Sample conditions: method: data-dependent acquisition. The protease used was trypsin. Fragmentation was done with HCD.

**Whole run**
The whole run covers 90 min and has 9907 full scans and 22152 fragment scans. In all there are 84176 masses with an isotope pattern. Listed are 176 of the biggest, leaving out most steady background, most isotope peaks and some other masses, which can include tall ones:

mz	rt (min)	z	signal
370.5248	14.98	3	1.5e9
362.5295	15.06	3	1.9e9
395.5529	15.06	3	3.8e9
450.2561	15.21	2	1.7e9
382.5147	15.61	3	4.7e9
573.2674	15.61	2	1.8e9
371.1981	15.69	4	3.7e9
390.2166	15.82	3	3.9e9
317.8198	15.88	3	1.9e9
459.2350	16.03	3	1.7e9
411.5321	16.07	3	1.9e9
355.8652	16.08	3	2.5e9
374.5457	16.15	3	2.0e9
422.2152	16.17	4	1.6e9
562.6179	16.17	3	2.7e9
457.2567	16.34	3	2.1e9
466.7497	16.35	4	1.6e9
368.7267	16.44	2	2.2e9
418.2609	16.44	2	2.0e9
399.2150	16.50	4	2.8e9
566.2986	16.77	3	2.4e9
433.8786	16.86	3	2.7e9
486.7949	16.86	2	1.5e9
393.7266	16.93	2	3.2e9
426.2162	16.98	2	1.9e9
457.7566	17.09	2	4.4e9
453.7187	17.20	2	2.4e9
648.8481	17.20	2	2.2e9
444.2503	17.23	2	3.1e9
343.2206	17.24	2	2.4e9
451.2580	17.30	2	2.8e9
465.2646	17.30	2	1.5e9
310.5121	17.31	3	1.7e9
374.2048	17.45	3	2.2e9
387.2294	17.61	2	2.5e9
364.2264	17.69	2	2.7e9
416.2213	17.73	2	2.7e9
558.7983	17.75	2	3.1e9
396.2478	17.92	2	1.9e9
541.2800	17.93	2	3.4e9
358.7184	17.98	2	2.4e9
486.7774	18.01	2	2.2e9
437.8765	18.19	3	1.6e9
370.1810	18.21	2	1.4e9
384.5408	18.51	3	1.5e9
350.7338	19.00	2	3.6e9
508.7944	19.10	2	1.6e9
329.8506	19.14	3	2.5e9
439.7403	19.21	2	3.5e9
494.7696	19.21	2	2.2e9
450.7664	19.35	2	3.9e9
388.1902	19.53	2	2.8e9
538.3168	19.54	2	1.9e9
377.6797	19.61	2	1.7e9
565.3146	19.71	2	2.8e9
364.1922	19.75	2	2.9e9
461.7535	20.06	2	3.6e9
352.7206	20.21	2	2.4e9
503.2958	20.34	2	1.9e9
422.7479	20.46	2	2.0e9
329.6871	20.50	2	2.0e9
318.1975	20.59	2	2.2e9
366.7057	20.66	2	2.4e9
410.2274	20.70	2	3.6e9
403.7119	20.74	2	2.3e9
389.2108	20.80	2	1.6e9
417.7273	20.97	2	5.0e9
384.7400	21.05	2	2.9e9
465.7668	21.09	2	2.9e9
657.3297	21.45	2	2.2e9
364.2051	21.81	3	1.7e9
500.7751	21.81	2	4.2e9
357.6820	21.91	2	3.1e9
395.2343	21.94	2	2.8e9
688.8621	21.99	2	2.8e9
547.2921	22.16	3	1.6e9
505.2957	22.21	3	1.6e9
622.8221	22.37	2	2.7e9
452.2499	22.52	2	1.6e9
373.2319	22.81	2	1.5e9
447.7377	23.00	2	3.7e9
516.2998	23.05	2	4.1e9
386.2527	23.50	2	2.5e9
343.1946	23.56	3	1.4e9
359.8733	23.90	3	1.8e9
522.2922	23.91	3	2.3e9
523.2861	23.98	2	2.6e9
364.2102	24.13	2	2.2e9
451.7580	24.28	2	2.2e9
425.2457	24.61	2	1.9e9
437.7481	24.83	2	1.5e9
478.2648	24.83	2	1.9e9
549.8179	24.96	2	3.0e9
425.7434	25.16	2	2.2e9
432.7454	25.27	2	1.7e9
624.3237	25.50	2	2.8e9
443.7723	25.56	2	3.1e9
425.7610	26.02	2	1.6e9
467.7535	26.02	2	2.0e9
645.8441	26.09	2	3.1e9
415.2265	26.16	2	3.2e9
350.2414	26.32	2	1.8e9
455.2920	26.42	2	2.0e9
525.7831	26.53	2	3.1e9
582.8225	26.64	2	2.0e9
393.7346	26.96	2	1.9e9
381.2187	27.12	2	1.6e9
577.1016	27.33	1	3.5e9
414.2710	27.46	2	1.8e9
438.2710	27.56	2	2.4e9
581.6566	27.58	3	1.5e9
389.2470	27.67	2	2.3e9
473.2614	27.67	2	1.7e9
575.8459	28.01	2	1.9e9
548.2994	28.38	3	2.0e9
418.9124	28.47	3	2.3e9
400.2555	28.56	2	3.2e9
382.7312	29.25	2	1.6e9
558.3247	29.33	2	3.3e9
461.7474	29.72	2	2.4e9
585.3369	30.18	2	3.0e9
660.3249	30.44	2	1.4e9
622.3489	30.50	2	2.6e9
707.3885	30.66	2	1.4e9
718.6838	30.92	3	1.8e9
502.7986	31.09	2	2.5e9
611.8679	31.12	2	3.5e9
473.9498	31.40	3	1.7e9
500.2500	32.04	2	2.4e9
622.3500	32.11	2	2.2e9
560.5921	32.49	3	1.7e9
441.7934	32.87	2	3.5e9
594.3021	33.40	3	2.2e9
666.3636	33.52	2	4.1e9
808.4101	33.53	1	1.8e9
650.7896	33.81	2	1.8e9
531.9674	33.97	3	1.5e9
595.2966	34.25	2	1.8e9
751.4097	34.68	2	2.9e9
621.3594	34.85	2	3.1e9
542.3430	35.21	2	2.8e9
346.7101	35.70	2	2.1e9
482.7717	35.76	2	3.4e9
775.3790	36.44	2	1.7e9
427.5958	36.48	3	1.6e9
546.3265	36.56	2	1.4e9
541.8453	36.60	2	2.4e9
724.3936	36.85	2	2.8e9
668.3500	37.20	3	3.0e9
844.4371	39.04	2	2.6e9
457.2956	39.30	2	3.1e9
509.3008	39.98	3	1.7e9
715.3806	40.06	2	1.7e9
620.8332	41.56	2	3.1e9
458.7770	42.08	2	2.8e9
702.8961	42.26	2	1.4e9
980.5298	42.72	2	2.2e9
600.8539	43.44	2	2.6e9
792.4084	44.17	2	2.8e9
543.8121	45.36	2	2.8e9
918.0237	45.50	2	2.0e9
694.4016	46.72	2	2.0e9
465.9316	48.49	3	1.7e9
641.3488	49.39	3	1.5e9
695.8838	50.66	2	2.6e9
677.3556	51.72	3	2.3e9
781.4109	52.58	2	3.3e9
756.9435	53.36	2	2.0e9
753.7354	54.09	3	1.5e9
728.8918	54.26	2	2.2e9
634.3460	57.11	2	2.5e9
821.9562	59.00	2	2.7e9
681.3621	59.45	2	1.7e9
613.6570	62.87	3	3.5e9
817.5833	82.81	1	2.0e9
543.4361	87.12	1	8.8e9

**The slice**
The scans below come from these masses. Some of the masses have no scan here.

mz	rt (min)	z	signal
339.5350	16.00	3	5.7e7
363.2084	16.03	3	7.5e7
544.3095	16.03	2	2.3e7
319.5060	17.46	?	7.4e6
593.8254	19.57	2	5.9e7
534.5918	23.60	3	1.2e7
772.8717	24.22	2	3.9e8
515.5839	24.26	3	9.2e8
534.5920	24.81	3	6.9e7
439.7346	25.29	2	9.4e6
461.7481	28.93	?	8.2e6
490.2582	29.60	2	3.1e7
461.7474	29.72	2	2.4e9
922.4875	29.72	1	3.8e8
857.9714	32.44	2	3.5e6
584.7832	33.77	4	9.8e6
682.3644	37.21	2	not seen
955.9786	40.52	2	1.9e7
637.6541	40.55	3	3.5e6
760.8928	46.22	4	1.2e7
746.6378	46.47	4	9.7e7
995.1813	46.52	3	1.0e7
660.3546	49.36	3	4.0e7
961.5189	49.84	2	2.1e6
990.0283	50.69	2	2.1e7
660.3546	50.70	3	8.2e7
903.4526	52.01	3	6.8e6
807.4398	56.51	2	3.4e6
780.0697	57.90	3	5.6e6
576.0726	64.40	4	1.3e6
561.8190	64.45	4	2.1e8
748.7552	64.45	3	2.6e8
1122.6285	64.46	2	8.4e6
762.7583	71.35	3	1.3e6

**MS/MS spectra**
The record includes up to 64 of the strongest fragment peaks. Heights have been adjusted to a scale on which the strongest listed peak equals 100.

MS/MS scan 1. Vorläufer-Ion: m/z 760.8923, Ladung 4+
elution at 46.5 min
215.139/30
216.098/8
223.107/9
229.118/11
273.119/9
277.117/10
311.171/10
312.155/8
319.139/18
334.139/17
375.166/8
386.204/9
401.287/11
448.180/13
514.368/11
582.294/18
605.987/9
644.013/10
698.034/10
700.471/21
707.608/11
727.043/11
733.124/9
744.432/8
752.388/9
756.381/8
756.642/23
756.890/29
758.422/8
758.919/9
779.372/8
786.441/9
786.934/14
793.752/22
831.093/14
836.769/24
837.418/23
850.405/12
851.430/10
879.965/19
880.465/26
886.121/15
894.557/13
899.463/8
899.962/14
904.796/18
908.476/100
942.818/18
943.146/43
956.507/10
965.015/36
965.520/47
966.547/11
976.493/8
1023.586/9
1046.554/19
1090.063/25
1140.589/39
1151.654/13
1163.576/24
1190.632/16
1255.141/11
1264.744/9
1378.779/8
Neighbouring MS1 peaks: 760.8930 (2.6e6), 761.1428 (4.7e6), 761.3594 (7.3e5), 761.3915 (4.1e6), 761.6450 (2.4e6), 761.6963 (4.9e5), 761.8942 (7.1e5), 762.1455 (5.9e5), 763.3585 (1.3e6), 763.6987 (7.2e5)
Peak assignments: 401.287 = y3, 514.368 = y4, 700.471 = y6, 894.557 = y7, 1023.586 = y8, 1151.654 = y9, 1264.744 = y10, 1378.779 = y11, 758.422 = y12++, 786.934 = y13++, 879.965 = y15++, 908.476 = y16++, 605.987 = y16+++, 965.015 = y17++, 1046.554 = y18++, 698.034 = y18+++, 1090.063 = y19++, 727.043 = y19+++, 1140.589 = y20++, 793.752 = y21+++, 836.769 = y22+++, 904.796 = y24+++, 942.818 = y25+++, 976.493 = y26+++, 215.139 = b2, 386.204 = b4, 899.463 = y16-H2O++, 899.962 = y16-NH3++, 956.507 = y17-NH3++, 311.171 = b3-H2O, 312.155 = b3-NH3, 756.642 = precursor-NH3++++, 216.098 = TN internal, 229.118 = EV internal, 273.119 = TNG internal, 277.117 = FE internal, 319.139 = NGF internal, 334.139 = GFE internal, 448.180 = NGFE internal, 756.890 = precursor-NH3++++ M+1, 758.919 = y12++ M+1, 880.465 = y15++ M+1, 943.146 = y25+++ M+1, 965.520 = y17++ M+1
Best candidate: LTNGFEVTSYIGGEGHNLQEH[Carbamidomethyl]SVILIR
Confidence: 0.90
Next best: none in contention

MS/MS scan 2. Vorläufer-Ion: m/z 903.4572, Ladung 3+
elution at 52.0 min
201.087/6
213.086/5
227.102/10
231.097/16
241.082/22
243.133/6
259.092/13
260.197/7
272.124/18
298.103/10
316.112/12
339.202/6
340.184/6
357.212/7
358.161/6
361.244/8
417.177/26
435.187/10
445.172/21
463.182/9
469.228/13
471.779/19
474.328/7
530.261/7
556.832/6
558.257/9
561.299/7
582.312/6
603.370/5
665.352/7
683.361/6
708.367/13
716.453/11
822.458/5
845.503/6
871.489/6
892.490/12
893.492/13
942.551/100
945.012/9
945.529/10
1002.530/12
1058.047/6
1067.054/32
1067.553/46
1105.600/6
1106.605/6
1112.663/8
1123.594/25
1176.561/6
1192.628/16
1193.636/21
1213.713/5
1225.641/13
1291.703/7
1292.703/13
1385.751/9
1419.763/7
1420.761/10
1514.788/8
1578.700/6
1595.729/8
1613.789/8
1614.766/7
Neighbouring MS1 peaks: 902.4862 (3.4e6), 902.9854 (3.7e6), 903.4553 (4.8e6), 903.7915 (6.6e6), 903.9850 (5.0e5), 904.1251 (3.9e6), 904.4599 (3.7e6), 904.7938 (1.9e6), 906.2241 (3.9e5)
Peak assignments: 260.197 = y2, 361.244 = y3, 474.328 = y4, 603.370 = y5, 716.453 = y6, 845.503 = y7, 942.551 = y8, 471.779 = y8++, 1112.663 = y9, 556.832 = y9++, 1213.713 = y10, 1385.751 = y12, 1514.788 = y13, 871.489 = y15++, 945.012 = y16++, 1002.530 = y17++, 1067.054 = y18++, 1123.594 = y19++, 1225.641 = y21++, 259.092 = b2, 316.112 = b3, 463.182 = b4, 1058.047 = y18-H2O++, 241.082 = b2-H2O, 298.103 = b3-H2O, 445.172 = b4-H2O, 558.257 = b5-H2O, 1176.561 = b10-H2O, 1578.700 = b14-H2O, 231.097 = a2, 435.187 = a4, 227.102 = PE internal, 243.133 = IE internal, 339.202 = KVE-H2O internal, 340.184 = PEL internal, 357.212 = KVE internal, 358.161 = IED internal, 469.228 = PELE internal, 582.312 = PELEL internal, 683.361 = PELELT internal, 1067.553 = y18++ M+1
Best candidate: EEGFIEDFKVEGDTK[Acetyl]PELELTLK
Confidence: 0.90
Next best: none in contention

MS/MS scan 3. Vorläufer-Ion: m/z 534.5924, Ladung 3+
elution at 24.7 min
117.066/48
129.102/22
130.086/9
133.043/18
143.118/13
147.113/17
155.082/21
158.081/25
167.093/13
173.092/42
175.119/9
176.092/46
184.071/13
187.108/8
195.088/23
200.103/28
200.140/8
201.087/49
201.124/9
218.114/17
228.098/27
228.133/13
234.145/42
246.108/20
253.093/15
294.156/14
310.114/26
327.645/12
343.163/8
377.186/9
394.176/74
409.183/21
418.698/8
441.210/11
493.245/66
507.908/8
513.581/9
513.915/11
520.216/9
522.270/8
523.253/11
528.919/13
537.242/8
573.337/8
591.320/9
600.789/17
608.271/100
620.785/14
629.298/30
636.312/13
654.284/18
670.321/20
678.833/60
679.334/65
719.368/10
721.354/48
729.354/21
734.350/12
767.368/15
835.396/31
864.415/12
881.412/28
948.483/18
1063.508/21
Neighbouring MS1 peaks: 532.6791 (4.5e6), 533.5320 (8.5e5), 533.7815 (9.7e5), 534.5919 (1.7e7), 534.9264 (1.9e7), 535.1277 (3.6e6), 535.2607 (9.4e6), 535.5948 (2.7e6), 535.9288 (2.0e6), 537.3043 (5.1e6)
Peak assignments: 147.113 = y1, 234.145 = y2, 394.176 = y3, 493.245 = y4, 608.271 = y5, 721.354 = y6, 835.396 = y7, 948.483 = y8, 1063.508 = y9, 600.789 = y10++, 629.298 = y11++, 678.833 = y12++, 729.354 = y13++, 246.108 = b2, 654.284 = b6, 327.645 = b6++, 767.368 = b7, 881.412 = b8, 441.210 = b8++, 129.102 = y1-H2O, 130.086 = y1-NH3, 523.253 = y9-H2O++, 620.785 = y11-NH3++, 670.321 = y12-NH3++, 228.098 = b2-H2O, 117.066 = a1, 218.114 = a2, 528.919 = precursor-NH3+++, 167.093 = GH-CO internal, 195.088 = GH internal, 200.140 = LN-CO internal, 201.124 = TV internal, 228.133 = LN internal, 253.093 = HD internal, 294.156 = VGH internal, 310.114 = GHD internal, 343.163 = DLN internal, 409.183 = VGHD internal, 133.043 = imm. C(cam), 679.334 = y12++ M+1
Best candidate: [Carbamidomethyl]-STVGHDLNLDVC[Carbamidomethyl]SK
Confidence: 0.70
Next best: other (0.30)

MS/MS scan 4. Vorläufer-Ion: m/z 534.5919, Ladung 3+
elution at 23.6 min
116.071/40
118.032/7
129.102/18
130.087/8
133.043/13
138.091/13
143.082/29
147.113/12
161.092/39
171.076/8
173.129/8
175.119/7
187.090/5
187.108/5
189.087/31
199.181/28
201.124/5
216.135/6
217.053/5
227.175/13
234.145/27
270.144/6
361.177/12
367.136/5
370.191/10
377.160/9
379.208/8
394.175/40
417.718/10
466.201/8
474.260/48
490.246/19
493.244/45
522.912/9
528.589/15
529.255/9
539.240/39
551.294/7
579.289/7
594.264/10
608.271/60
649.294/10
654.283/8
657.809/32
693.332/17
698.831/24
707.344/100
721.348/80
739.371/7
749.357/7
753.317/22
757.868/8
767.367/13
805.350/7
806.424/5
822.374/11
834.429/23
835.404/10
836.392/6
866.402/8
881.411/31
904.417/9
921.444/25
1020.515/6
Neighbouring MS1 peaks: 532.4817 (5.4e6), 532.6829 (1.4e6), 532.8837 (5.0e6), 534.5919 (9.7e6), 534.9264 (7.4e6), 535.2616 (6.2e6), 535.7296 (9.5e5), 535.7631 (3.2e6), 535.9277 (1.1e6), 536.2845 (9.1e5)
Peak assignments: 147.113 = y1, 234.145 = y2, 394.175 = y3, 493.244 = y4, 608.271 = y5, 361.177 = y6++, 835.404 = y7, 657.809 = y11++, 707.344 = y12++, 757.868 = y13++, 189.087 = b2, 654.283 = b6, 767.367 = b7, 881.411 = b8, 129.102 = y1-H2O, 130.087 = y1-NH3, 216.135 = y2-H2O, 649.294 = y11-NH3++, 698.831 = y12-NH3++, 171.076 = b2-H2O, 270.144 = b3-H2O, 749.357 = b7-H2O, 161.092 = a2, 739.371 = a7, 528.589 = precursor-H2O+++, 173.129 = TV-CO internal, 201.124 = TV internal, 367.136 = GH[Carbamidomethyl]D internal, 466.201 = VGH[Carbamidomethyl]D internal, 133.043 = imm. C(cam)
Best candidate: STVGH[Carbamidomethyl]DLNLDVC[Carbamidomethyl]SK
Confidence: 0.60
Next best: STVGHD[Carbamidomethyl]LNLDVC[Carbamidomethyl]SK (0.15); other (0.25)

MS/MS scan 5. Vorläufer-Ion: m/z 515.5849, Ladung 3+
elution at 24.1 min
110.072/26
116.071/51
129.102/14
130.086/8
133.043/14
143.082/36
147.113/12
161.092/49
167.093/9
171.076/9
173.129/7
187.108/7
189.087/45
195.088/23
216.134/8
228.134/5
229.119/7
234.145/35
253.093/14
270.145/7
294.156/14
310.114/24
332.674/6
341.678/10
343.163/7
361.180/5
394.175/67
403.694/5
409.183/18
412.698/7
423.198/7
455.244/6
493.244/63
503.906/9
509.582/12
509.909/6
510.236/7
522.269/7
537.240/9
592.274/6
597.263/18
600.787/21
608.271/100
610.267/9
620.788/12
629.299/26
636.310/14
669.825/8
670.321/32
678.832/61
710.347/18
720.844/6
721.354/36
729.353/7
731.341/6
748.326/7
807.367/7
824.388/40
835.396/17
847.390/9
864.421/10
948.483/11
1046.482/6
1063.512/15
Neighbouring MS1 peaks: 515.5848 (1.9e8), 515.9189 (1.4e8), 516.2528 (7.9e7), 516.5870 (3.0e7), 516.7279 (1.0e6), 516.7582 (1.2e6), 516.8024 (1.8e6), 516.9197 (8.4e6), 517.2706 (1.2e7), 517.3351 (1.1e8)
Peak assignments: 147.113 = y1, 234.145 = y2, 394.175 = y3, 493.244 = y4, 608.271 = y5, 721.354 = y6, 361.180 = y6++, 835.396 = y7, 948.483 = y8, 1063.512 = y9, 600.787 = y10++, 629.299 = y11++, 678.832 = y12++, 729.353 = y13++, 189.087 = b2, 597.263 = b6, 710.347 = b7, 824.388 = b8, 412.698 = b8++, 129.102 = y1-H2O, 130.086 = y1-NH3, 216.134 = y2-H2O, 1046.482 = y9-NH3, 592.274 = y10-NH3++, 620.788 = y11-NH3++, 669.825 = y12-H2O++, 670.321 = y12-NH3++, 720.844 = y13-NH3++, 171.076 = b2-H2O, 270.145 = b3-H2O, 807.367 = b8-NH3, 403.694 = b8-H2O++, 161.092 = a2, 509.582 = precursor-H2O+++, 509.909 = precursor-NH3+++, 167.093 = GH-CO internal, 195.088 = GH internal, 228.134 = LN internal, 229.119 = DL internal, 253.093 = HD internal, 294.156 = VGH internal, 310.114 = GHD internal, 343.163 = DLN internal, 409.183 = VGHD internal, 423.198 = GHDL internal, 110.072 = imm. H, 133.043 = imm. C(cam)
Best candidate: STVGHDLNLDVC[Carbamidomethyl]SK
Confidence: 0.99
Next best: none in contention

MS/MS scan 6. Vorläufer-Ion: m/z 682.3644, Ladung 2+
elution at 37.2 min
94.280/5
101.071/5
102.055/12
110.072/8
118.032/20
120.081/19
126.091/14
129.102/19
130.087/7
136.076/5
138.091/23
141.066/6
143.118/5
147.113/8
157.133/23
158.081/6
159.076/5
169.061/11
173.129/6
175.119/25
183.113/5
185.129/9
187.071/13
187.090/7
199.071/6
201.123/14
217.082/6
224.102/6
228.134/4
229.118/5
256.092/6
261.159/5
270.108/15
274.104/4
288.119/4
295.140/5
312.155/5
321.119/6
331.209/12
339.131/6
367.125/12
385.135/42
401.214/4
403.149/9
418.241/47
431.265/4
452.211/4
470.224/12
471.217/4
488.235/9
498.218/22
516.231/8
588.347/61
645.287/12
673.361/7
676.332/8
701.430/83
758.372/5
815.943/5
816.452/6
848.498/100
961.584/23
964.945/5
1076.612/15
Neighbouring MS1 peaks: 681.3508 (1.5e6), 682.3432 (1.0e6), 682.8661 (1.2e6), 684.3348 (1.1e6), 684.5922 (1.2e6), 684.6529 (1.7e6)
Peak assignments: 175.119 = y1, 331.209 = y3, 418.241 = y4, 588.347 = y5, 701.430 = y6, 848.498 = y7, 961.584 = y8, 1076.612 = y9, 187.071 = b2, 288.119 = b3, 403.149 = b4, 516.231 = b5, 401.214 = y4-NH3, 169.061 = b2-H2O, 270.108 = b3-H2O, 385.135 = b4-H2O, 498.218 = b5-H2O, 645.287 = b6-H2O, 758.372 = b7-H2O, 102.055 = a1, 159.076 = a2, 488.235 = a5, 673.361 = precursor-H2O++, 199.071 = TD-H2O internal, 201.123 = DL-CO internal, 217.082 = TD internal, 229.118 = DL internal, 256.092 = GTD-H2O internal, 261.159 = LF internal, 274.104 = GTD internal, 431.265 = FLK[Acetyl] internal, 120.081 = imm. F, 126.091 = imm. K(ac)-NH3, 143.118 = imm. K(ac)
Best candidate: EGTDLFLK[Acetyl]SGVR
Confidence: 0.90
Next best: none in contention

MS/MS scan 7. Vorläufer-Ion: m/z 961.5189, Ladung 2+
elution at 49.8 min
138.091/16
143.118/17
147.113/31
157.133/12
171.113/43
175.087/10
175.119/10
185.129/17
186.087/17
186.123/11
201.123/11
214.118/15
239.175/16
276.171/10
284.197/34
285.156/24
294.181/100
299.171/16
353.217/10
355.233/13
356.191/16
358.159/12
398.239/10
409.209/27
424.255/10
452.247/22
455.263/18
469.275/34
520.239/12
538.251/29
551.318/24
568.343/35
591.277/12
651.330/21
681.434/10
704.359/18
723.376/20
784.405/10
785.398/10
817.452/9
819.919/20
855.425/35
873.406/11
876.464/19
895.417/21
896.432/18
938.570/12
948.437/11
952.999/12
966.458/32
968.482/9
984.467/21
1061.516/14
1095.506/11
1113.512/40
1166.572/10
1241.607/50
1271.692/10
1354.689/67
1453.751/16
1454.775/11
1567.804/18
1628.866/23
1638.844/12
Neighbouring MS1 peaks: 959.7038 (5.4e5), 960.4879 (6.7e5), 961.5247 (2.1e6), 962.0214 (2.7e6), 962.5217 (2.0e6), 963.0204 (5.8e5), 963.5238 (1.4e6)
Peak assignments: 147.113 = y1, 294.181 = y2, 409.209 = y3, 538.251 = y4, 651.330 = y5, 855.425 = y7, 984.467 = y8, 1113.512 = y9, 1241.607 = y10, 1354.689 = y11, 1453.751 = y12, 1567.804 = y13, 784.405 = y13++, 1638.844 = y14, 819.919 = y14++, 876.464 = y15++, 171.113 = b2, 284.197 = b3, 355.233 = b4, 469.275 = b5, 568.343 = b6, 681.434 = b7, 938.570 = b9, 1271.692 = b12, 1628.866 = b15, 276.171 = y2-H2O, 520.239 = y4-H2O, 966.458 = y8-H2O, 1095.506 = y9-H2O, 452.247 = b5-NH3, 551.318 = b6-NH3, 143.118 = a2, 952.999 = precursor-NH3++, 157.133 = AI-CO internal, 185.129 = AI internal, 186.087 = AN internal, 186.123 = NV-CO internal, 214.118 = NV internal, 285.156 = ANV internal, 299.171 = IAN internal, 358.159 = IED internal, 398.239 = IANV internal
Best candidate: VAIANVLKEEGFIEDFK
Confidence: 0.99
Next best: none in contention

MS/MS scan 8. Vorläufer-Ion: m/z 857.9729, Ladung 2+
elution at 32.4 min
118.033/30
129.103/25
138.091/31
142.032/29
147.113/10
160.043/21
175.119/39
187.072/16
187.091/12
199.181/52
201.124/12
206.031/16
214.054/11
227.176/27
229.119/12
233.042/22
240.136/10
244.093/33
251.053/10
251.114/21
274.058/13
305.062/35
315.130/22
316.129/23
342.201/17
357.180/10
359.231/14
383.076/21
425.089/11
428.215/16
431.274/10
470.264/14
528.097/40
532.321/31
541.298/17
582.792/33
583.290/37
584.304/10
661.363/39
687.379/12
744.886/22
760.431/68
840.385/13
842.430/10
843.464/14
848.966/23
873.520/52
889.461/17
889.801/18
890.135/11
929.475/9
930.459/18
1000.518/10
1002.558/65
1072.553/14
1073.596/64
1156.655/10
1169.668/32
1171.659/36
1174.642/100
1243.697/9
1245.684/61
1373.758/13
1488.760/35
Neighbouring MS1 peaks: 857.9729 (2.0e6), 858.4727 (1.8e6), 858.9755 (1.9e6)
Peak assignments: 175.119 = y1, 431.274 = y3, 532.321 = y4, 661.363 = y5, 760.431 = y6, 873.520 = y7, 1002.558 = y8, 1073.596 = y9, 1174.642 = y10, 1245.684 = y11, 687.379 = y12++, 1488.760 = y13, 744.886 = y13++, 227.176 = b2, 342.201 = b3, 470.264 = b4, 541.298 = b5, 842.430 = b8, 199.181 = a2, 848.966 = precursor-H2O++, 201.124 = ID-CO internal, 229.119 = ID internal, 244.093 = DQ internal, 315.130 = DQA internal, 357.180 = IDQ internal, 428.215 = IDQA internal
Best candidate: LIDQATAEIVETAK[Carbamidomethyl]R
Confidence: 0.75
Next best: other (0.25)

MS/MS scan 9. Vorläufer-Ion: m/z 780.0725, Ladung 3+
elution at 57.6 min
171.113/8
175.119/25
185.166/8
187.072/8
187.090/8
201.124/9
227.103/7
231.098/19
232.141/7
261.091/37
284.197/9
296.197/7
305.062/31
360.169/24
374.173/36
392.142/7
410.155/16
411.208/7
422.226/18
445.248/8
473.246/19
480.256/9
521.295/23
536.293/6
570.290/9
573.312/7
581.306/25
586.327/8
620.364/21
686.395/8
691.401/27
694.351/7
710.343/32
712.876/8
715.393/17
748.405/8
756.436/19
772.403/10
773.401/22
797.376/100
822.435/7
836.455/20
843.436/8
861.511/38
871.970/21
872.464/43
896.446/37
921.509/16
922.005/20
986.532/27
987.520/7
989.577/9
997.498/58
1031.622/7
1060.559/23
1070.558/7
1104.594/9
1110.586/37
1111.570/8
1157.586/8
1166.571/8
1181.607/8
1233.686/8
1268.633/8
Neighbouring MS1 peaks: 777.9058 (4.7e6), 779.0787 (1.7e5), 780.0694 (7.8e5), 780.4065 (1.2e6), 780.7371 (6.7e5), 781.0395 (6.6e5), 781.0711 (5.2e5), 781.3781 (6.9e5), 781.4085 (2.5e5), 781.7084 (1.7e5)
Peak assignments: 175.119 = y1, 232.141 = y2, 480.256 = y4, 581.306 = y5, 710.343 = y6, 797.376 = y7, 896.446 = y8, 997.498 = y9, 1110.586 = y10, 1181.607 = y11, 1268.633 = y12, 261.091 = b2, 374.173 = b3, 473.246 = b4, 586.327 = b5, 756.436 = b6, 1070.558 = b9, 1157.586 = b10, 570.290 = b10-H2O++, 712.876 = b13-H2O++, 445.248 = a4, 187.072 = DA internal, 201.124 = TV internal, 231.098 = ET internal, 284.197 = LK[Acetyl] internal
Best candidate: MELVLK[Acetyl]DAQSALTVSETTFGR
Confidence: 0.99
Next best: none in contention

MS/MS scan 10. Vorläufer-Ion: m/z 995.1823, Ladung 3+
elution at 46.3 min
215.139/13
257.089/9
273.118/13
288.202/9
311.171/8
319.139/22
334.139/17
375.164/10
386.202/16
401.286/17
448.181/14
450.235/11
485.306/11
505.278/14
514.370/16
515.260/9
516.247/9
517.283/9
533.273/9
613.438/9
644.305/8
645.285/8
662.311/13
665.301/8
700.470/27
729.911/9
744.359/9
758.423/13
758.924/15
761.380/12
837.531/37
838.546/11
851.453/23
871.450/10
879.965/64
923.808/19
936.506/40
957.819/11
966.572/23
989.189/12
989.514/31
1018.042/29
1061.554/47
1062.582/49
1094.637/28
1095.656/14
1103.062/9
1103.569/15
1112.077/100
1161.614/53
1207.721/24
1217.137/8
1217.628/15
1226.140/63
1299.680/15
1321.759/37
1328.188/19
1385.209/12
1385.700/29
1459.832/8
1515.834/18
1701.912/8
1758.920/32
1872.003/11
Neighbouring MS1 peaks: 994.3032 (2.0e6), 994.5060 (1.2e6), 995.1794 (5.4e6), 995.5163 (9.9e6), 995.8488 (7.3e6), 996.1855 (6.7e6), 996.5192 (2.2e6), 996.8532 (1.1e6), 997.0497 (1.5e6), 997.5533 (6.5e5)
Compared with scan 1, this peptide measures about 57.02 Da lighter. The peaks in common include that scan's b2, b4, y3, y4 and y6. Moved by the same mass: that scan's y7 to 837.531, y8 to 966.572, y9 to 1094.637, y10 to 1207.721, y11 to 1321.759.
Peak assignments: 288.202 = y2, 401.286 = y3, 514.370 = y4, 613.438 = y5, 700.470 = y6, 837.531 = y7, 966.572 = y8, 1094.637 = y9, 1207.721 = y10, 1321.759 = y11, 729.911 = y12++, 1515.834 = y13, 758.423 = y13++, 1701.912 = y15, 851.453 = y15++, 1758.920 = y16, 879.965 = y16++, 1872.003 = y17, 936.506 = y17++, 1018.042 = y18++, 1061.554 = y19++, 1112.077 = y20++, 1161.614 = y21++, 1226.140 = y22++, 1299.680 = y23++, 1328.188 = y24++, 1385.209 = y25++, 923.808 = y25+++, 215.139 = b2, 386.202 = b4, 533.273 = b5, 662.311 = b6, 761.380 = b7, 871.450 = y16-NH3++, 1103.062 = y20-H2O++, 1103.569 = y20-NH3++, 1217.137 = y22-H2O++, 1217.628 = y22-NH3++, 311.171 = b3-H2O, 515.260 = b5-H2O, 516.247 = b5-NH3, 644.305 = b6-H2O, 645.285 = b6-NH3, 744.359 = b7-NH3, 505.278 = a5, 273.118 = TNG internal, 319.139 = NGF internal, 334.139 = GFE internal, 448.181 = NGFE internal, 758.924 = y13++ M+1, 1385.700 = y25++ M+1
Best candidate: LTNGFEVTSYIGGEGHNLQEHSVILIR
Confidence: 0.99
Next best: none in contention

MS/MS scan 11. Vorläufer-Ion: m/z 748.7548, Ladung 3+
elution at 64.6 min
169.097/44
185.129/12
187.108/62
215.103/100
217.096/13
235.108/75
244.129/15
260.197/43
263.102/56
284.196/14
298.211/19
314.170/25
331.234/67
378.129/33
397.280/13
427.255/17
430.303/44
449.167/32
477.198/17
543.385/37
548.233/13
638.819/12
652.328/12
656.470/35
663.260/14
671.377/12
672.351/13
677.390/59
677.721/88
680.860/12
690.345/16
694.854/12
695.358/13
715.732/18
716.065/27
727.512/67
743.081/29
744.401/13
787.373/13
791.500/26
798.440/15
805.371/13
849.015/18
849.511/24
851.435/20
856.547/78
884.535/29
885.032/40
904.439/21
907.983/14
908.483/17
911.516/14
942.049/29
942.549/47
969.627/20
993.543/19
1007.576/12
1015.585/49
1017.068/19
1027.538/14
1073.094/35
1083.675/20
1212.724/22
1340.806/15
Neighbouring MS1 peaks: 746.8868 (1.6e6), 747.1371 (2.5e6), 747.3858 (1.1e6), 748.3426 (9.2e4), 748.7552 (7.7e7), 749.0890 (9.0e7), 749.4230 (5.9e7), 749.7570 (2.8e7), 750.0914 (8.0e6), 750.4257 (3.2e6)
Peak assignments: 260.197 = y2, 331.234 = y3, 430.303 = y4, 543.385 = y5, 656.470 = y6, 727.512 = y7, 856.547 = y8, 969.627 = y9, 1083.675 = y10, 1212.724 = y11, 1340.806 = y12, 791.500 = y14++, 849.015 = y15++, 884.535 = y16++, 942.049 = y17++, 1015.585 = y18++, 677.390 = y18+++, 1073.094 = y19++, 715.732 = y19+++, 215.103 = b2, 477.198 = b4, 548.233 = b5, 663.260 = b6, 904.439 = b8, 694.854 = b12++, 851.435 = b15++, 907.983 = b16++, 187.108 = a2, 743.081 = precursor-NH3+++, 185.129 = AL internal, 235.108 = DF-CO internal, 244.129 = DK internal, 263.102 = DF internal, 284.196 = LVA internal, 298.211 = ALL internal, 314.170 = LEA internal, 378.129 = DFD internal, 397.280 = ALLV internal, 427.255 = LEAL internal, 449.167 = DFDA internal, 677.721 = y18+++ M+1, 695.358 = b12++ M+1, 716.065 = y19+++ M+1, 849.511 = y15++ M+1, 885.032 = y16++ M+1, 908.483 = b16++ M+1, 942.549 = y17++ M+1
Best candidate: VDFDADKLKENLEALLVALK
Confidence: 0.99
Next best: none in contention

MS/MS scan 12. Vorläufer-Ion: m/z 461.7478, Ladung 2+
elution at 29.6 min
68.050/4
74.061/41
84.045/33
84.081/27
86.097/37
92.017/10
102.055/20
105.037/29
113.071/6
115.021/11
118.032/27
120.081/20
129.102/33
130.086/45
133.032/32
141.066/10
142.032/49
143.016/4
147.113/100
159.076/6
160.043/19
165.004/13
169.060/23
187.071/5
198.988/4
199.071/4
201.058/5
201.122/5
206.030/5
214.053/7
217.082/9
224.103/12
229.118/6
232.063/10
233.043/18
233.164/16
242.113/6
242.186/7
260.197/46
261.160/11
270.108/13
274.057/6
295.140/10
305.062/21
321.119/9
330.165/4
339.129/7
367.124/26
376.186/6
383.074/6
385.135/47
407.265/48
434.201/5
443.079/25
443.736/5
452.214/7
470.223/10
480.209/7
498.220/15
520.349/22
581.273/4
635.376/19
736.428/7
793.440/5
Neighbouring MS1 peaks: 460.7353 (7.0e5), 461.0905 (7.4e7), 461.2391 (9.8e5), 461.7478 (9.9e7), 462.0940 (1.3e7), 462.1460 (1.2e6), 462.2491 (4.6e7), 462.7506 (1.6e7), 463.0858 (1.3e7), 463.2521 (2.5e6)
Relative to scan 6, this peptide measures about 441.23 Da lighter. Shared peaks include scan 6's b2. Shifted by that mass: scan 6's y5 to 147.113 (y1 here), y6 to 260.197 (y2 here), y7 to 407.265 (y3 here), y8 to 520.349 (y4 here), y9 to 635.376 (y5 here).
Peak assignments: 147.113 = y1, 260.197 = y2, 407.265 = y3, 520.349 = y4, 635.376 = y5, 736.428 = y6, 793.440 = y7, 187.071 = b2, 129.102 = y1-H2O, 130.086 = y1-NH3, 242.186 = y2-H2O, 169.060 = b2-H2O, 270.108 = b3-H2O, 385.135 = b4-H2O, 498.220 = b5-H2O, 102.055 = a1, 159.076 = a2, 199.071 = TD-H2O internal, 201.122 = DL-CO internal, 217.082 = TD internal, 229.118 = DL internal, 233.164 = LF-CO internal, 261.160 = LF internal, 330.165 = TDL internal, 376.186 = DLF internal, 74.061 = imm. T, 84.045 = imm. E-H2O, 84.081 = imm. K-NH3, 86.097 = imm. L/I, 120.081 = imm. F
Best candidate: EGTDLFLK
Confidence: 0.99
Next best: none in contention

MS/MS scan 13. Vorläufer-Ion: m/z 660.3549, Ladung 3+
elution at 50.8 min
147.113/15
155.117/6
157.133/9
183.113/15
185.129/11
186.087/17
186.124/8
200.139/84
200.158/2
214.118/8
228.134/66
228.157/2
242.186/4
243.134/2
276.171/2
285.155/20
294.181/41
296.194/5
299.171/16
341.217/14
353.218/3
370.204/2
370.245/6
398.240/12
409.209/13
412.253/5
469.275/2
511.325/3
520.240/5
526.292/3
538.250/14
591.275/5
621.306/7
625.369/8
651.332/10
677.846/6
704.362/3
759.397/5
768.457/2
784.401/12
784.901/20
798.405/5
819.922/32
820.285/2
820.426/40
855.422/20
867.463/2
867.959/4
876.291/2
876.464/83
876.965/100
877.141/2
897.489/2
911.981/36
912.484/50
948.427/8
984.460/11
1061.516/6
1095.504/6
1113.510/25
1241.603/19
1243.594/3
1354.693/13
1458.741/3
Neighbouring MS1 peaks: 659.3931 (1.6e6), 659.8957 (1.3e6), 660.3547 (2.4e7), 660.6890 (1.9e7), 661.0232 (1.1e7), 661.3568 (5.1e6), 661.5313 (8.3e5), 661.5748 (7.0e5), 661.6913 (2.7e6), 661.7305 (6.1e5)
Compared with scan 7, the neutral mass is about 57.02 Da heavier. Shared peaks include that scan's y7, y8, y9, y10, y11, y13++, y14++ and y15++. Shifted by that mass: that scan's b2 to 228.134, b3 to 341.217, b4 to 412.253, b5 to 526.292, b6 to 625.369.
Peak assignments: 147.113 = y1, 294.181 = y2, 409.209 = y3, 538.250 = y4, 651.332 = y5, 798.405 = y6, 855.422 = y7, 984.460 = y8, 1113.510 = y9, 1241.603 = y10, 621.306 = y10++, 1354.693 = y11, 677.846 = y11++, 784.401 = y13++, 819.922 = y14++, 876.464 = y15++, 911.981 = y16++, 228.134 = b2, 341.217 = b3, 412.253 = b4, 526.292 = b5, 625.369 = b6, 276.171 = y2-H2O, 520.240 = y4-H2O, 1095.504 = y9-H2O, 867.463 = y15-H2O++, 867.959 = y15-NH3++, 200.139 = a2, 157.133 = AI-CO internal, 185.129 = AI internal, 186.087 = AN internal, 186.124 = NV-CO internal, 214.118 = NV internal, 242.186 = LK internal, 243.134 = IE internal, 285.155 = ANV internal, 299.171 = IAN internal, 398.240 = IANV internal, 784.901 = y13++ M+1, 820.426 = y14++ M+1, 876.965 = y15++ M+1, 912.484 = y16++ M+1
Best candidate: [Carbamidomethyl]-VAIANVLKEEGFIEDFK
Confidence: 0.85
Next best: other (0.15)

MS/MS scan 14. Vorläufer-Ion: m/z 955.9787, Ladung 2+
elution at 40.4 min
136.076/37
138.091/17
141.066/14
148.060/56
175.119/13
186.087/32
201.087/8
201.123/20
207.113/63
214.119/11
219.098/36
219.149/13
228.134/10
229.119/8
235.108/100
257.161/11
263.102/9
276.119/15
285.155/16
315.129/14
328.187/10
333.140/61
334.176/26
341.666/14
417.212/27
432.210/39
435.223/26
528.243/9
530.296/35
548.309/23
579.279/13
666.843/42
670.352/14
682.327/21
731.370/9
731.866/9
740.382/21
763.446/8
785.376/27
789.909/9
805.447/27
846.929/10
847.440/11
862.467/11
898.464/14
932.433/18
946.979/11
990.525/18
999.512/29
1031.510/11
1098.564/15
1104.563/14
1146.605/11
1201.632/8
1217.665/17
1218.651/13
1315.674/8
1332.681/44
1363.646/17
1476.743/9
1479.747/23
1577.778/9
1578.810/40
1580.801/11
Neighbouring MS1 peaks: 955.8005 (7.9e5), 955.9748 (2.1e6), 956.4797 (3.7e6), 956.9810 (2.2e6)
Peak assignments: 148.060 = y1, 219.098 = y2, 276.119 = y3, 333.140 = y4, 432.210 = y5, 579.279 = y6, 1363.646 = y13, 682.327 = y13++, 1476.743 = y14, 1577.778 = y15, 235.108 = b2, 334.176 = b3, 435.223 = b4, 548.309 = b5, 805.447 = b7, 862.467 = b8, 990.525 = b9, 1104.563 = b10, 1332.681 = b12, 666.843 = b12++, 1479.747 = b13, 740.382 = b13++, 1578.810 = b14, 789.909 = b14++, 846.929 = b16++, 201.087 = y2-H2O, 315.129 = y4-H2O, 417.212 = b4-H2O, 530.296 = b5-H2O, 731.370 = b13-H2O++, 731.866 = b13-NH3++, 207.113 = a2, 946.979 = precursor-H2O++, 186.087 = GQ internal, 201.123 = VT internal, 214.119 = VGG internal, 228.134 = NL internal, 229.119 = LD internal, 263.102 = DF internal, 285.155 = VGGA internal, 136.076 = imm. Y
Best candidate: AYVTLKEGQNLDFVGGAE
Confidence: 0.99
Next best: none in contention

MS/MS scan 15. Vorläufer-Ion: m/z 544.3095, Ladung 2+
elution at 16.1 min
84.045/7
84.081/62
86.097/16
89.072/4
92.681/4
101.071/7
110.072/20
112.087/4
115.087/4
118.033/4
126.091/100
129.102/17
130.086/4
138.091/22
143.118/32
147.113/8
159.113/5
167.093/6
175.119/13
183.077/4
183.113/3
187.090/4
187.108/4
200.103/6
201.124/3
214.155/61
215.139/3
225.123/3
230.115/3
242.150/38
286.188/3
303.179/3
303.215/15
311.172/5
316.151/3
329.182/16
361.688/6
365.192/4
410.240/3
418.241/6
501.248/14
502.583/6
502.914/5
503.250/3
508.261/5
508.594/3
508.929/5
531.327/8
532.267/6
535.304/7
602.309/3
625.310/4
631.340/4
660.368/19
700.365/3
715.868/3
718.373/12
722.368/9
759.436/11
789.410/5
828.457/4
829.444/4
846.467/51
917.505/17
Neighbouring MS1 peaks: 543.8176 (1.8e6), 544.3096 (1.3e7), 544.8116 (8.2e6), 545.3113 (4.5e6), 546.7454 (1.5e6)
Peak assignments: 147.113 = y1, 303.215 = y2, 418.241 = y3, 531.327 = y4, 660.368 = y5, 759.436 = y6, 846.467 = y7, 917.505 = y8, 242.150 = b2, 329.182 = b3, 129.102 = y1-H2O, 130.086 = y1-NH3, 286.188 = y2-NH3, 828.457 = y7-H2O, 829.444 = y7-NH3, 225.123 = b2-NH3, 311.172 = b3-H2O, 410.240 = b4-H2O, 143.118 = a1, 214.155 = a2, 535.304 = precursor-H2O++, 159.113 = SV-CO internal, 187.108 = SV internal, 316.151 = SVE internal, 84.045 = imm. E-H2O, 84.081 = imm. K-NH3, 86.097 = imm. L/I, 112.087 = imm. R-NH3, 126.091 = imm. K(ac)-NH3
Best candidate: K[Acetyl]ASVEIDRK
Confidence: 0.90
Next best: none in contention

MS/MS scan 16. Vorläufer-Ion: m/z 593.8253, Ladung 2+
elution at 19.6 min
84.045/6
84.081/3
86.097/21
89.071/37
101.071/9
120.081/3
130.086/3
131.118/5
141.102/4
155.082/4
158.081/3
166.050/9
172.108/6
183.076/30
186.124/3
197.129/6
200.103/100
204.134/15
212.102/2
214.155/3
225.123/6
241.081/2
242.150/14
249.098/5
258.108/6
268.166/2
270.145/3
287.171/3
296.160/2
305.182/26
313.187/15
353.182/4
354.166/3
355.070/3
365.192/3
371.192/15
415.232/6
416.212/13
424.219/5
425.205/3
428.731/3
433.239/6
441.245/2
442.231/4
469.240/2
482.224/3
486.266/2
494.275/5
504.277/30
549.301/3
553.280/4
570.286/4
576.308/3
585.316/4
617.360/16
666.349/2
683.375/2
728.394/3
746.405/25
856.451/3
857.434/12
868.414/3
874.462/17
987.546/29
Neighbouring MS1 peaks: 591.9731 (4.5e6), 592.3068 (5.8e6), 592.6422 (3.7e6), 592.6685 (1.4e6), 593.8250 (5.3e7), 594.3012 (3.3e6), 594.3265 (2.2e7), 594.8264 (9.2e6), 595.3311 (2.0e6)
Peak assignments: 204.134 = y2, 504.277 = y5, 617.360 = y6, 746.405 = y7, 874.462 = y8, 242.150 = b2, 313.187 = b3, 441.245 = b4, 570.286 = b5, 683.375 = b6, 130.086 = y1-NH3, 186.124 = y2-H2O, 486.266 = y5-H2O, 728.394 = y7-H2O, 365.192 = y7-NH3++, 856.451 = y8-H2O, 857.434 = y8-NH3, 428.731 = y8-H2O++, 225.123 = b2-NH3, 296.160 = b3-NH3, 424.219 = b4-NH3, 666.349 = b6-NH3, 214.155 = a2, 585.316 = precursor-NH3++, 353.182 = QEI-H2O internal, 371.192 = QEI internal, 442.231 = AQEI internal, 84.045 = imm. E-H2O, 84.081 = imm. K-NH3, 86.097 = imm. L/I, 101.071 = imm. Q
Best candidate: K[Acetyl]AAQEIVNSGK
Confidence: 0.90
Next best: none in contention

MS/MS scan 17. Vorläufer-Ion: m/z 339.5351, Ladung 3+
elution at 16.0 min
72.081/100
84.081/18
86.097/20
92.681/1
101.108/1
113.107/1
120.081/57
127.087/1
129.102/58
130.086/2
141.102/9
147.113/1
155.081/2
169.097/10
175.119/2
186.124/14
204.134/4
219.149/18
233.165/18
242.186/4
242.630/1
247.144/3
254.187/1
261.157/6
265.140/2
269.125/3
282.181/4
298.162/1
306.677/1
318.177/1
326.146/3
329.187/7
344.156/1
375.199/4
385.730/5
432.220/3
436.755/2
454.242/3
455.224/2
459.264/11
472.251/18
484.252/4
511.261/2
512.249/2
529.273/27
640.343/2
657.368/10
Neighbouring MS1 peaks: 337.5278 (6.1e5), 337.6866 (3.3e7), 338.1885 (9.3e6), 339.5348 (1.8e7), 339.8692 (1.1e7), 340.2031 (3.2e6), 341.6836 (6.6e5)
Peak assignments: 147.113 = y1, 204.134 = y2, 318.177 = y3, 375.199 = y4, 472.251 = y5, 657.368 = y6, 329.187 = y6++, 385.730 = y7++, 459.264 = y8++, 247.144 = b2, 129.102 = y1-H2O, 130.086 = y1-NH3, 186.124 = y2-H2O, 455.224 = y5-NH3, 640.343 = y6-NH3, 219.149 = a2, 127.087 = PG-CO internal, 155.081 = PG internal, 233.165 = FI-CO internal, 261.157 = FI internal, 269.125 = PGN internal, 326.146 = PGNG internal, 454.242 = K[Carbamidomethyl]PGN internal, 72.081 = imm. V, 84.081 = imm. K-NH3, 86.097 = imm. L/I, 101.108 = imm. K, 120.081 = imm. F
Best candidate: VFIK[Carbamidomethyl]PGNGK
Confidence: 0.55
Next best: other (0.45)

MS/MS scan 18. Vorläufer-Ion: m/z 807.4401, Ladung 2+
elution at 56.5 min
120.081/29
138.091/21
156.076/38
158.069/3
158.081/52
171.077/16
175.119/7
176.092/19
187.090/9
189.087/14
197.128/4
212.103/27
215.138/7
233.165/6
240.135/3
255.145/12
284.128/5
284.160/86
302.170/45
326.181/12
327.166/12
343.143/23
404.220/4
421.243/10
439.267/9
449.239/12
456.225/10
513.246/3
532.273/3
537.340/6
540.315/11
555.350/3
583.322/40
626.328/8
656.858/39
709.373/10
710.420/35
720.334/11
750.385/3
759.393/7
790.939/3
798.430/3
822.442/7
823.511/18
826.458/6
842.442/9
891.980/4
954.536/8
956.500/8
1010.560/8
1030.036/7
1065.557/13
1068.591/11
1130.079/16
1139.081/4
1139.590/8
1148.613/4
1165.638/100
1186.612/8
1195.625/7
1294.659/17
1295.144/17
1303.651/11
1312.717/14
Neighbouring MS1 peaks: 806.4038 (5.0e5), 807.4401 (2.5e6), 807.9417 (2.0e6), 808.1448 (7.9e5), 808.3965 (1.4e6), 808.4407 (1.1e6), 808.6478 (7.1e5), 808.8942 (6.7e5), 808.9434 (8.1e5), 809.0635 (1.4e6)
Peak assignments: 156.076 = y1, 255.145 = y2, 326.181 = y3, 439.267 = y4, 540.315 = y5, 710.420 = y7, 823.511 = y8, 954.536 = y9, 1068.591 = y10, 1165.638 = y11, 583.322 = y11++, 1312.717 = y12, 656.858 = y12++, 189.087 = b2, 302.170 = b3, 449.239 = b4, 1148.613 = y11-NH3, 171.077 = b2-H2O, 284.160 = b3-H2O, 421.243 = a4, 798.430 = precursor-H2O++, 197.128 = TI-H2O internal, 212.103 = PN internal, 215.138 = TI internal, 343.143 = PNM internal, 456.225 = PNMI internal, 513.246 = PNMIG internal, 626.328 = PNMIGL internal, 120.081 = imm. F
Best candidate: STIFPNMIGLTIAVH
Confidence: 0.99
Next best: none in contention

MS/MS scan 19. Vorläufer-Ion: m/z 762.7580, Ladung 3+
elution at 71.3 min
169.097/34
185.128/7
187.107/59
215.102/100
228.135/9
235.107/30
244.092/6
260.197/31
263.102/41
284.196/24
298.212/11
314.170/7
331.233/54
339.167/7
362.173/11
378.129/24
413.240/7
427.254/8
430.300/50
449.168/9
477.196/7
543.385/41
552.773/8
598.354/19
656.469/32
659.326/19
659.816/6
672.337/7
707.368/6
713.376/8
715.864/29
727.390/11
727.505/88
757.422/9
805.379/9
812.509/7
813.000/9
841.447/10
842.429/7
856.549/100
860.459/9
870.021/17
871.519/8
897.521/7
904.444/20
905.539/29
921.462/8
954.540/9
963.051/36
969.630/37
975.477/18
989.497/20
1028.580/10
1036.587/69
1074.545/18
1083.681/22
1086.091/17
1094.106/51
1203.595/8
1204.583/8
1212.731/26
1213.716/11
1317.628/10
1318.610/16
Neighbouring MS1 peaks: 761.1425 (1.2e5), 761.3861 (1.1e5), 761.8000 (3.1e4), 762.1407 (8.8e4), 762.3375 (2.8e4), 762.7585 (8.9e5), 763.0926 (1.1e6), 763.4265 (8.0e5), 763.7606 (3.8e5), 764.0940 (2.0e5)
Relative to scan 11, this peptide measures about 42.01 Da heavier. Recurring here: scan 11's y4, y5, y6, y7, y8, y9, y10 and y11. Shifted by that mass, divided by the ion's charge: scan 11's b12++ to 715.864, y14++ to 812.509, y15++ to 870.021, y16++ to 905.539, y17++ to 963.051.
Peak assignments: 260.197 = y2, 331.233 = y3, 430.300 = y4, 543.385 = y5, 656.469 = y6, 727.505 = y7, 856.549 = y8, 969.630 = y9, 1083.681 = y10, 1212.731 = y11, 812.509 = y14++, 870.021 = y15++, 905.539 = y16++, 963.051 = y17++, 1036.587 = y18++, 1094.106 = y19++, 215.102 = b2, 362.173 = b3, 477.196 = b4, 904.444 = b8, 1074.545 = b9, 1203.595 = b10, 1317.628 = b11, 659.326 = b11++, 715.864 = b12++, 598.354 = y11-NH3++, 954.540 = y17-NH3++, 187.107 = a2, 185.128 = AL internal, 228.135 = NL internal, 235.107 = DF-CO internal, 244.092 = EN internal, 263.102 = DF internal, 284.196 = LK[Acetyl] internal, 298.212 = ALL internal, 314.170 = LEA internal, 378.129 = DFD internal, 413.240 = LK[Acetyl]E internal, 427.254 = LEAL internal, 449.168 = DFDA internal
Best candidate: VDFDADKLK[Acetyl]ENLEALLVALK
Confidence: 0.85
Next best: other (0.15)

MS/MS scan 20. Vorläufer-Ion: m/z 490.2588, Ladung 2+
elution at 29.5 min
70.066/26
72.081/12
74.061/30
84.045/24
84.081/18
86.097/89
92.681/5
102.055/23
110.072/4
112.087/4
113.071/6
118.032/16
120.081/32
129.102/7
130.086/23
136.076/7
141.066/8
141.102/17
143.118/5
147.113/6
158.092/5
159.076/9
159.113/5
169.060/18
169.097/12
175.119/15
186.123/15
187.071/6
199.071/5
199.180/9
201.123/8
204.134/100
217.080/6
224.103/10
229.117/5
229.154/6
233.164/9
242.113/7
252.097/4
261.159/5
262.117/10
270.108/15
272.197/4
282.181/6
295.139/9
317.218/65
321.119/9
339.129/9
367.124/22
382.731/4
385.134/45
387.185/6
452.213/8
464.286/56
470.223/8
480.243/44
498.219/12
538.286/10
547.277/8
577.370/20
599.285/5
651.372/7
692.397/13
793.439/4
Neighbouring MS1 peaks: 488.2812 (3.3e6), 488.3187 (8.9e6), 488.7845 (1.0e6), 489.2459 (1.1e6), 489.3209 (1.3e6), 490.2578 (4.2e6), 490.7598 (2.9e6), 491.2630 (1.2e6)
Peak assignments: nothing assigned
Best candidate: not identified

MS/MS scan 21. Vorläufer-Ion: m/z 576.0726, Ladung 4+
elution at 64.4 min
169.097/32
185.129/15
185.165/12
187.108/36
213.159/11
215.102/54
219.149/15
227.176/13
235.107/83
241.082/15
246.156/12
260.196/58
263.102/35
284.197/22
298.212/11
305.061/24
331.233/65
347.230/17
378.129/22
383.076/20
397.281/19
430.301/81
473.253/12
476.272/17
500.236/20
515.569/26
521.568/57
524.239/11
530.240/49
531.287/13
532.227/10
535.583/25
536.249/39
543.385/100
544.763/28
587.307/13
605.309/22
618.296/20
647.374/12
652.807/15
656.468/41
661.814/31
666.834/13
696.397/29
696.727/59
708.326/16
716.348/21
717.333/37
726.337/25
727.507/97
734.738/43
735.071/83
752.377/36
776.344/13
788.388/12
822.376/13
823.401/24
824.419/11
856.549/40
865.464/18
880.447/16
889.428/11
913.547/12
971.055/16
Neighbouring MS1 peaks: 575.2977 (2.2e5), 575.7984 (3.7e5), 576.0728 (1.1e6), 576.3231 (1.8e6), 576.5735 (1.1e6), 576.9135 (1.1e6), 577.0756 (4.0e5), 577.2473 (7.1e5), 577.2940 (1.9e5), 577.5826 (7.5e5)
Peak assignments: 260.196 = y2, 331.233 = y3, 430.301 = y4, 543.385 = y5, 656.468 = y6, 727.507 = y7, 856.549 = y8, 647.374 = y17+++, 696.397 = y18+++, 734.738 = y19+++, 215.102 = b2, 823.401 = b14++, 187.108 = a2, 284.197 = LVA internal, 298.212 = ALL internal, 378.129 = DFD internal, 397.281 = ALLV internal, 696.727 = y18+++ M+1, 735.071 = y19+++ M+1
Best candidate: VDFDADK[Carbamidomethyl]LKENLEALLVALK
Confidence: 0.20
Next best: VDFDADKLK[Carbamidomethyl]ENLEALLVALK (0.20); VDFDADKLKE[Carbamidomethyl]NLEALLVALK (0.10); VDFDAD[Carbamidomethyl]KLKENLEALLVALK (0.10); other (0.40)

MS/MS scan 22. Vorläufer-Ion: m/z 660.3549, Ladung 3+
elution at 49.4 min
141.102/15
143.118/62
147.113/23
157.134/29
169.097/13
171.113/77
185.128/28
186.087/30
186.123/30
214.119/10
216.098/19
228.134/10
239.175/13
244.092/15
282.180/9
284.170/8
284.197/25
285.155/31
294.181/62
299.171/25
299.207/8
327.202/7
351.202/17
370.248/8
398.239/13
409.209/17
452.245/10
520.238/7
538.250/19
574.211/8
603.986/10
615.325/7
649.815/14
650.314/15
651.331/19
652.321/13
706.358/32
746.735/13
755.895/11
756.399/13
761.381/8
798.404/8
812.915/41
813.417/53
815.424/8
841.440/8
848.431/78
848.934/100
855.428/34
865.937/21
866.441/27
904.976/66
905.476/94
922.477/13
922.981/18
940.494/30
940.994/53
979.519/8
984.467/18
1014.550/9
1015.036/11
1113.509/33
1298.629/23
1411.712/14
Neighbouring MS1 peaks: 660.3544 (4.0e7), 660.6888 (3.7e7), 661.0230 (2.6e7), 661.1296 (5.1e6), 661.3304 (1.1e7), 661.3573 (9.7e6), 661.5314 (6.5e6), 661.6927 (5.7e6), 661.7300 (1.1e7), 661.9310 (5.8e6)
The same precursor as scan 13. A modification may sit on another residue here, which would move the fragments between the two sites. Shared peaks include scan 13's y2, y3, y4, y5, y6, y7, y8 and y9.
Peak assignments: 147.113 = y1, 294.181 = y2, 409.209 = y3, 538.250 = y4, 651.331 = y5, 798.404 = y6, 855.428 = y7, 984.467 = y8, 1113.509 = y9, 1298.629 = y10, 649.815 = y10++, 1411.712 = y11, 706.358 = y11++, 755.895 = y12++, 812.915 = y13++, 848.431 = y14++, 904.976 = y15++, 940.494 = y16++, 171.113 = b2, 284.197 = b3, 520.238 = y4-H2O, 452.245 = b5-NH3, 143.118 = a2, 157.134 = AI-CO internal, 185.128 = AI internal, 186.087 = AN internal, 186.123 = NV-CO internal, 214.119 = NV internal, 285.155 = ANV internal, 299.171 = IAN internal, 299.207 = LK[Carbamidomethyl] internal, 327.202 = NVL internal, 398.239 = IANV internal, 650.314 = y10++ M+1, 756.399 = y12++ M+1, 813.417 = y13++ M+1, 848.934 = y14++ M+1, 905.476 = y15++ M+1, 940.994 = y16++ M+1
Best candidate: VAIANVLK[Carbamidomethyl]EEGFIEDFK
Confidence: 0.75
Next best: other (0.25)

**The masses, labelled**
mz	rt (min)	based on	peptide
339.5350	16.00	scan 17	VFIK[Carbamidomethyl]PGNGK (uncertain)
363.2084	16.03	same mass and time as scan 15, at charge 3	K[Acetyl]ASVEIDRK
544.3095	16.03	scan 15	K[Acetyl]ASVEIDRK
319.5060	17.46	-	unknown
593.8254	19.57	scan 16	K[Acetyl]AAQEIVNSGK
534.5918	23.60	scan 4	STVGH[Carbamidomethyl]DLNLDVC[Carbamidomethyl]SK (uncertain)
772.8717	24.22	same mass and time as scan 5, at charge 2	STVGHDLNLDVC[Carbamidomethyl]SK
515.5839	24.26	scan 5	STVGHDLNLDVC[Carbamidomethyl]SK
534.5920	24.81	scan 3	[Carbamidomethyl]-STVGHDLNLDVC[Carbamidomethyl]SK (uncertain)
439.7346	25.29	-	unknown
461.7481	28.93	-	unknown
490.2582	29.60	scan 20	unknown
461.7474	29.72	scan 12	EGTDLFLK
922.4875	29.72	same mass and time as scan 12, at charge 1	EGTDLFLK
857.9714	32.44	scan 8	LIDQATAEIVETAK[Carbamidomethyl]R (uncertain)
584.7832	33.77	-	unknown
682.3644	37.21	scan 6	EGTDLFLK[Acetyl]SGVR
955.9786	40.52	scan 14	AYVTLKEGQNLDFVGGAE
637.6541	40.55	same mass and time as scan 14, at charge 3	AYVTLKEGQNLDFVGGAE
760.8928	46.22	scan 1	LTNGFEVTSYIGGEGHNLQEH[Carbamidomethyl]SVILIR
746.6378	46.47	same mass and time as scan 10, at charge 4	LTNGFEVTSYIGGEGHNLQEHSVILIR
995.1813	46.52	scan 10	LTNGFEVTSYIGGEGHNLQEHSVILIR
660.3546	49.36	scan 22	VAIANVLK[Carbamidomethyl]EEGFIEDFK (uncertain)
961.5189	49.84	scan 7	VAIANVLKEEGFIEDFK
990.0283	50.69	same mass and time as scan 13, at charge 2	[Carbamidomethyl]-VAIANVLKEEGFIEDFK
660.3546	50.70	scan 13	[Carbamidomethyl]-VAIANVLKEEGFIEDFK
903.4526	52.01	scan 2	EEGFIEDFKVEGDTK[Acetyl]PELELTLK
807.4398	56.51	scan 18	STIFPNMIGLTIAVH
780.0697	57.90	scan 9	MELVLK[Acetyl]DAQSALTVSETTFGR
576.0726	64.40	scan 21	VDFDADK[Carbamidomethyl]LKENLEALLVALK (only a guess)
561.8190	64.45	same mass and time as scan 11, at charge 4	VDFDADKLKENLEALLVALK
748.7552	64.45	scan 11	VDFDADKLKENLEALLVALK
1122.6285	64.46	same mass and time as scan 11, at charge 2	VDFDADKLKENLEALLVALK
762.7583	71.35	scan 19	VDFDADKLK[Acetyl]ENLEALLVALK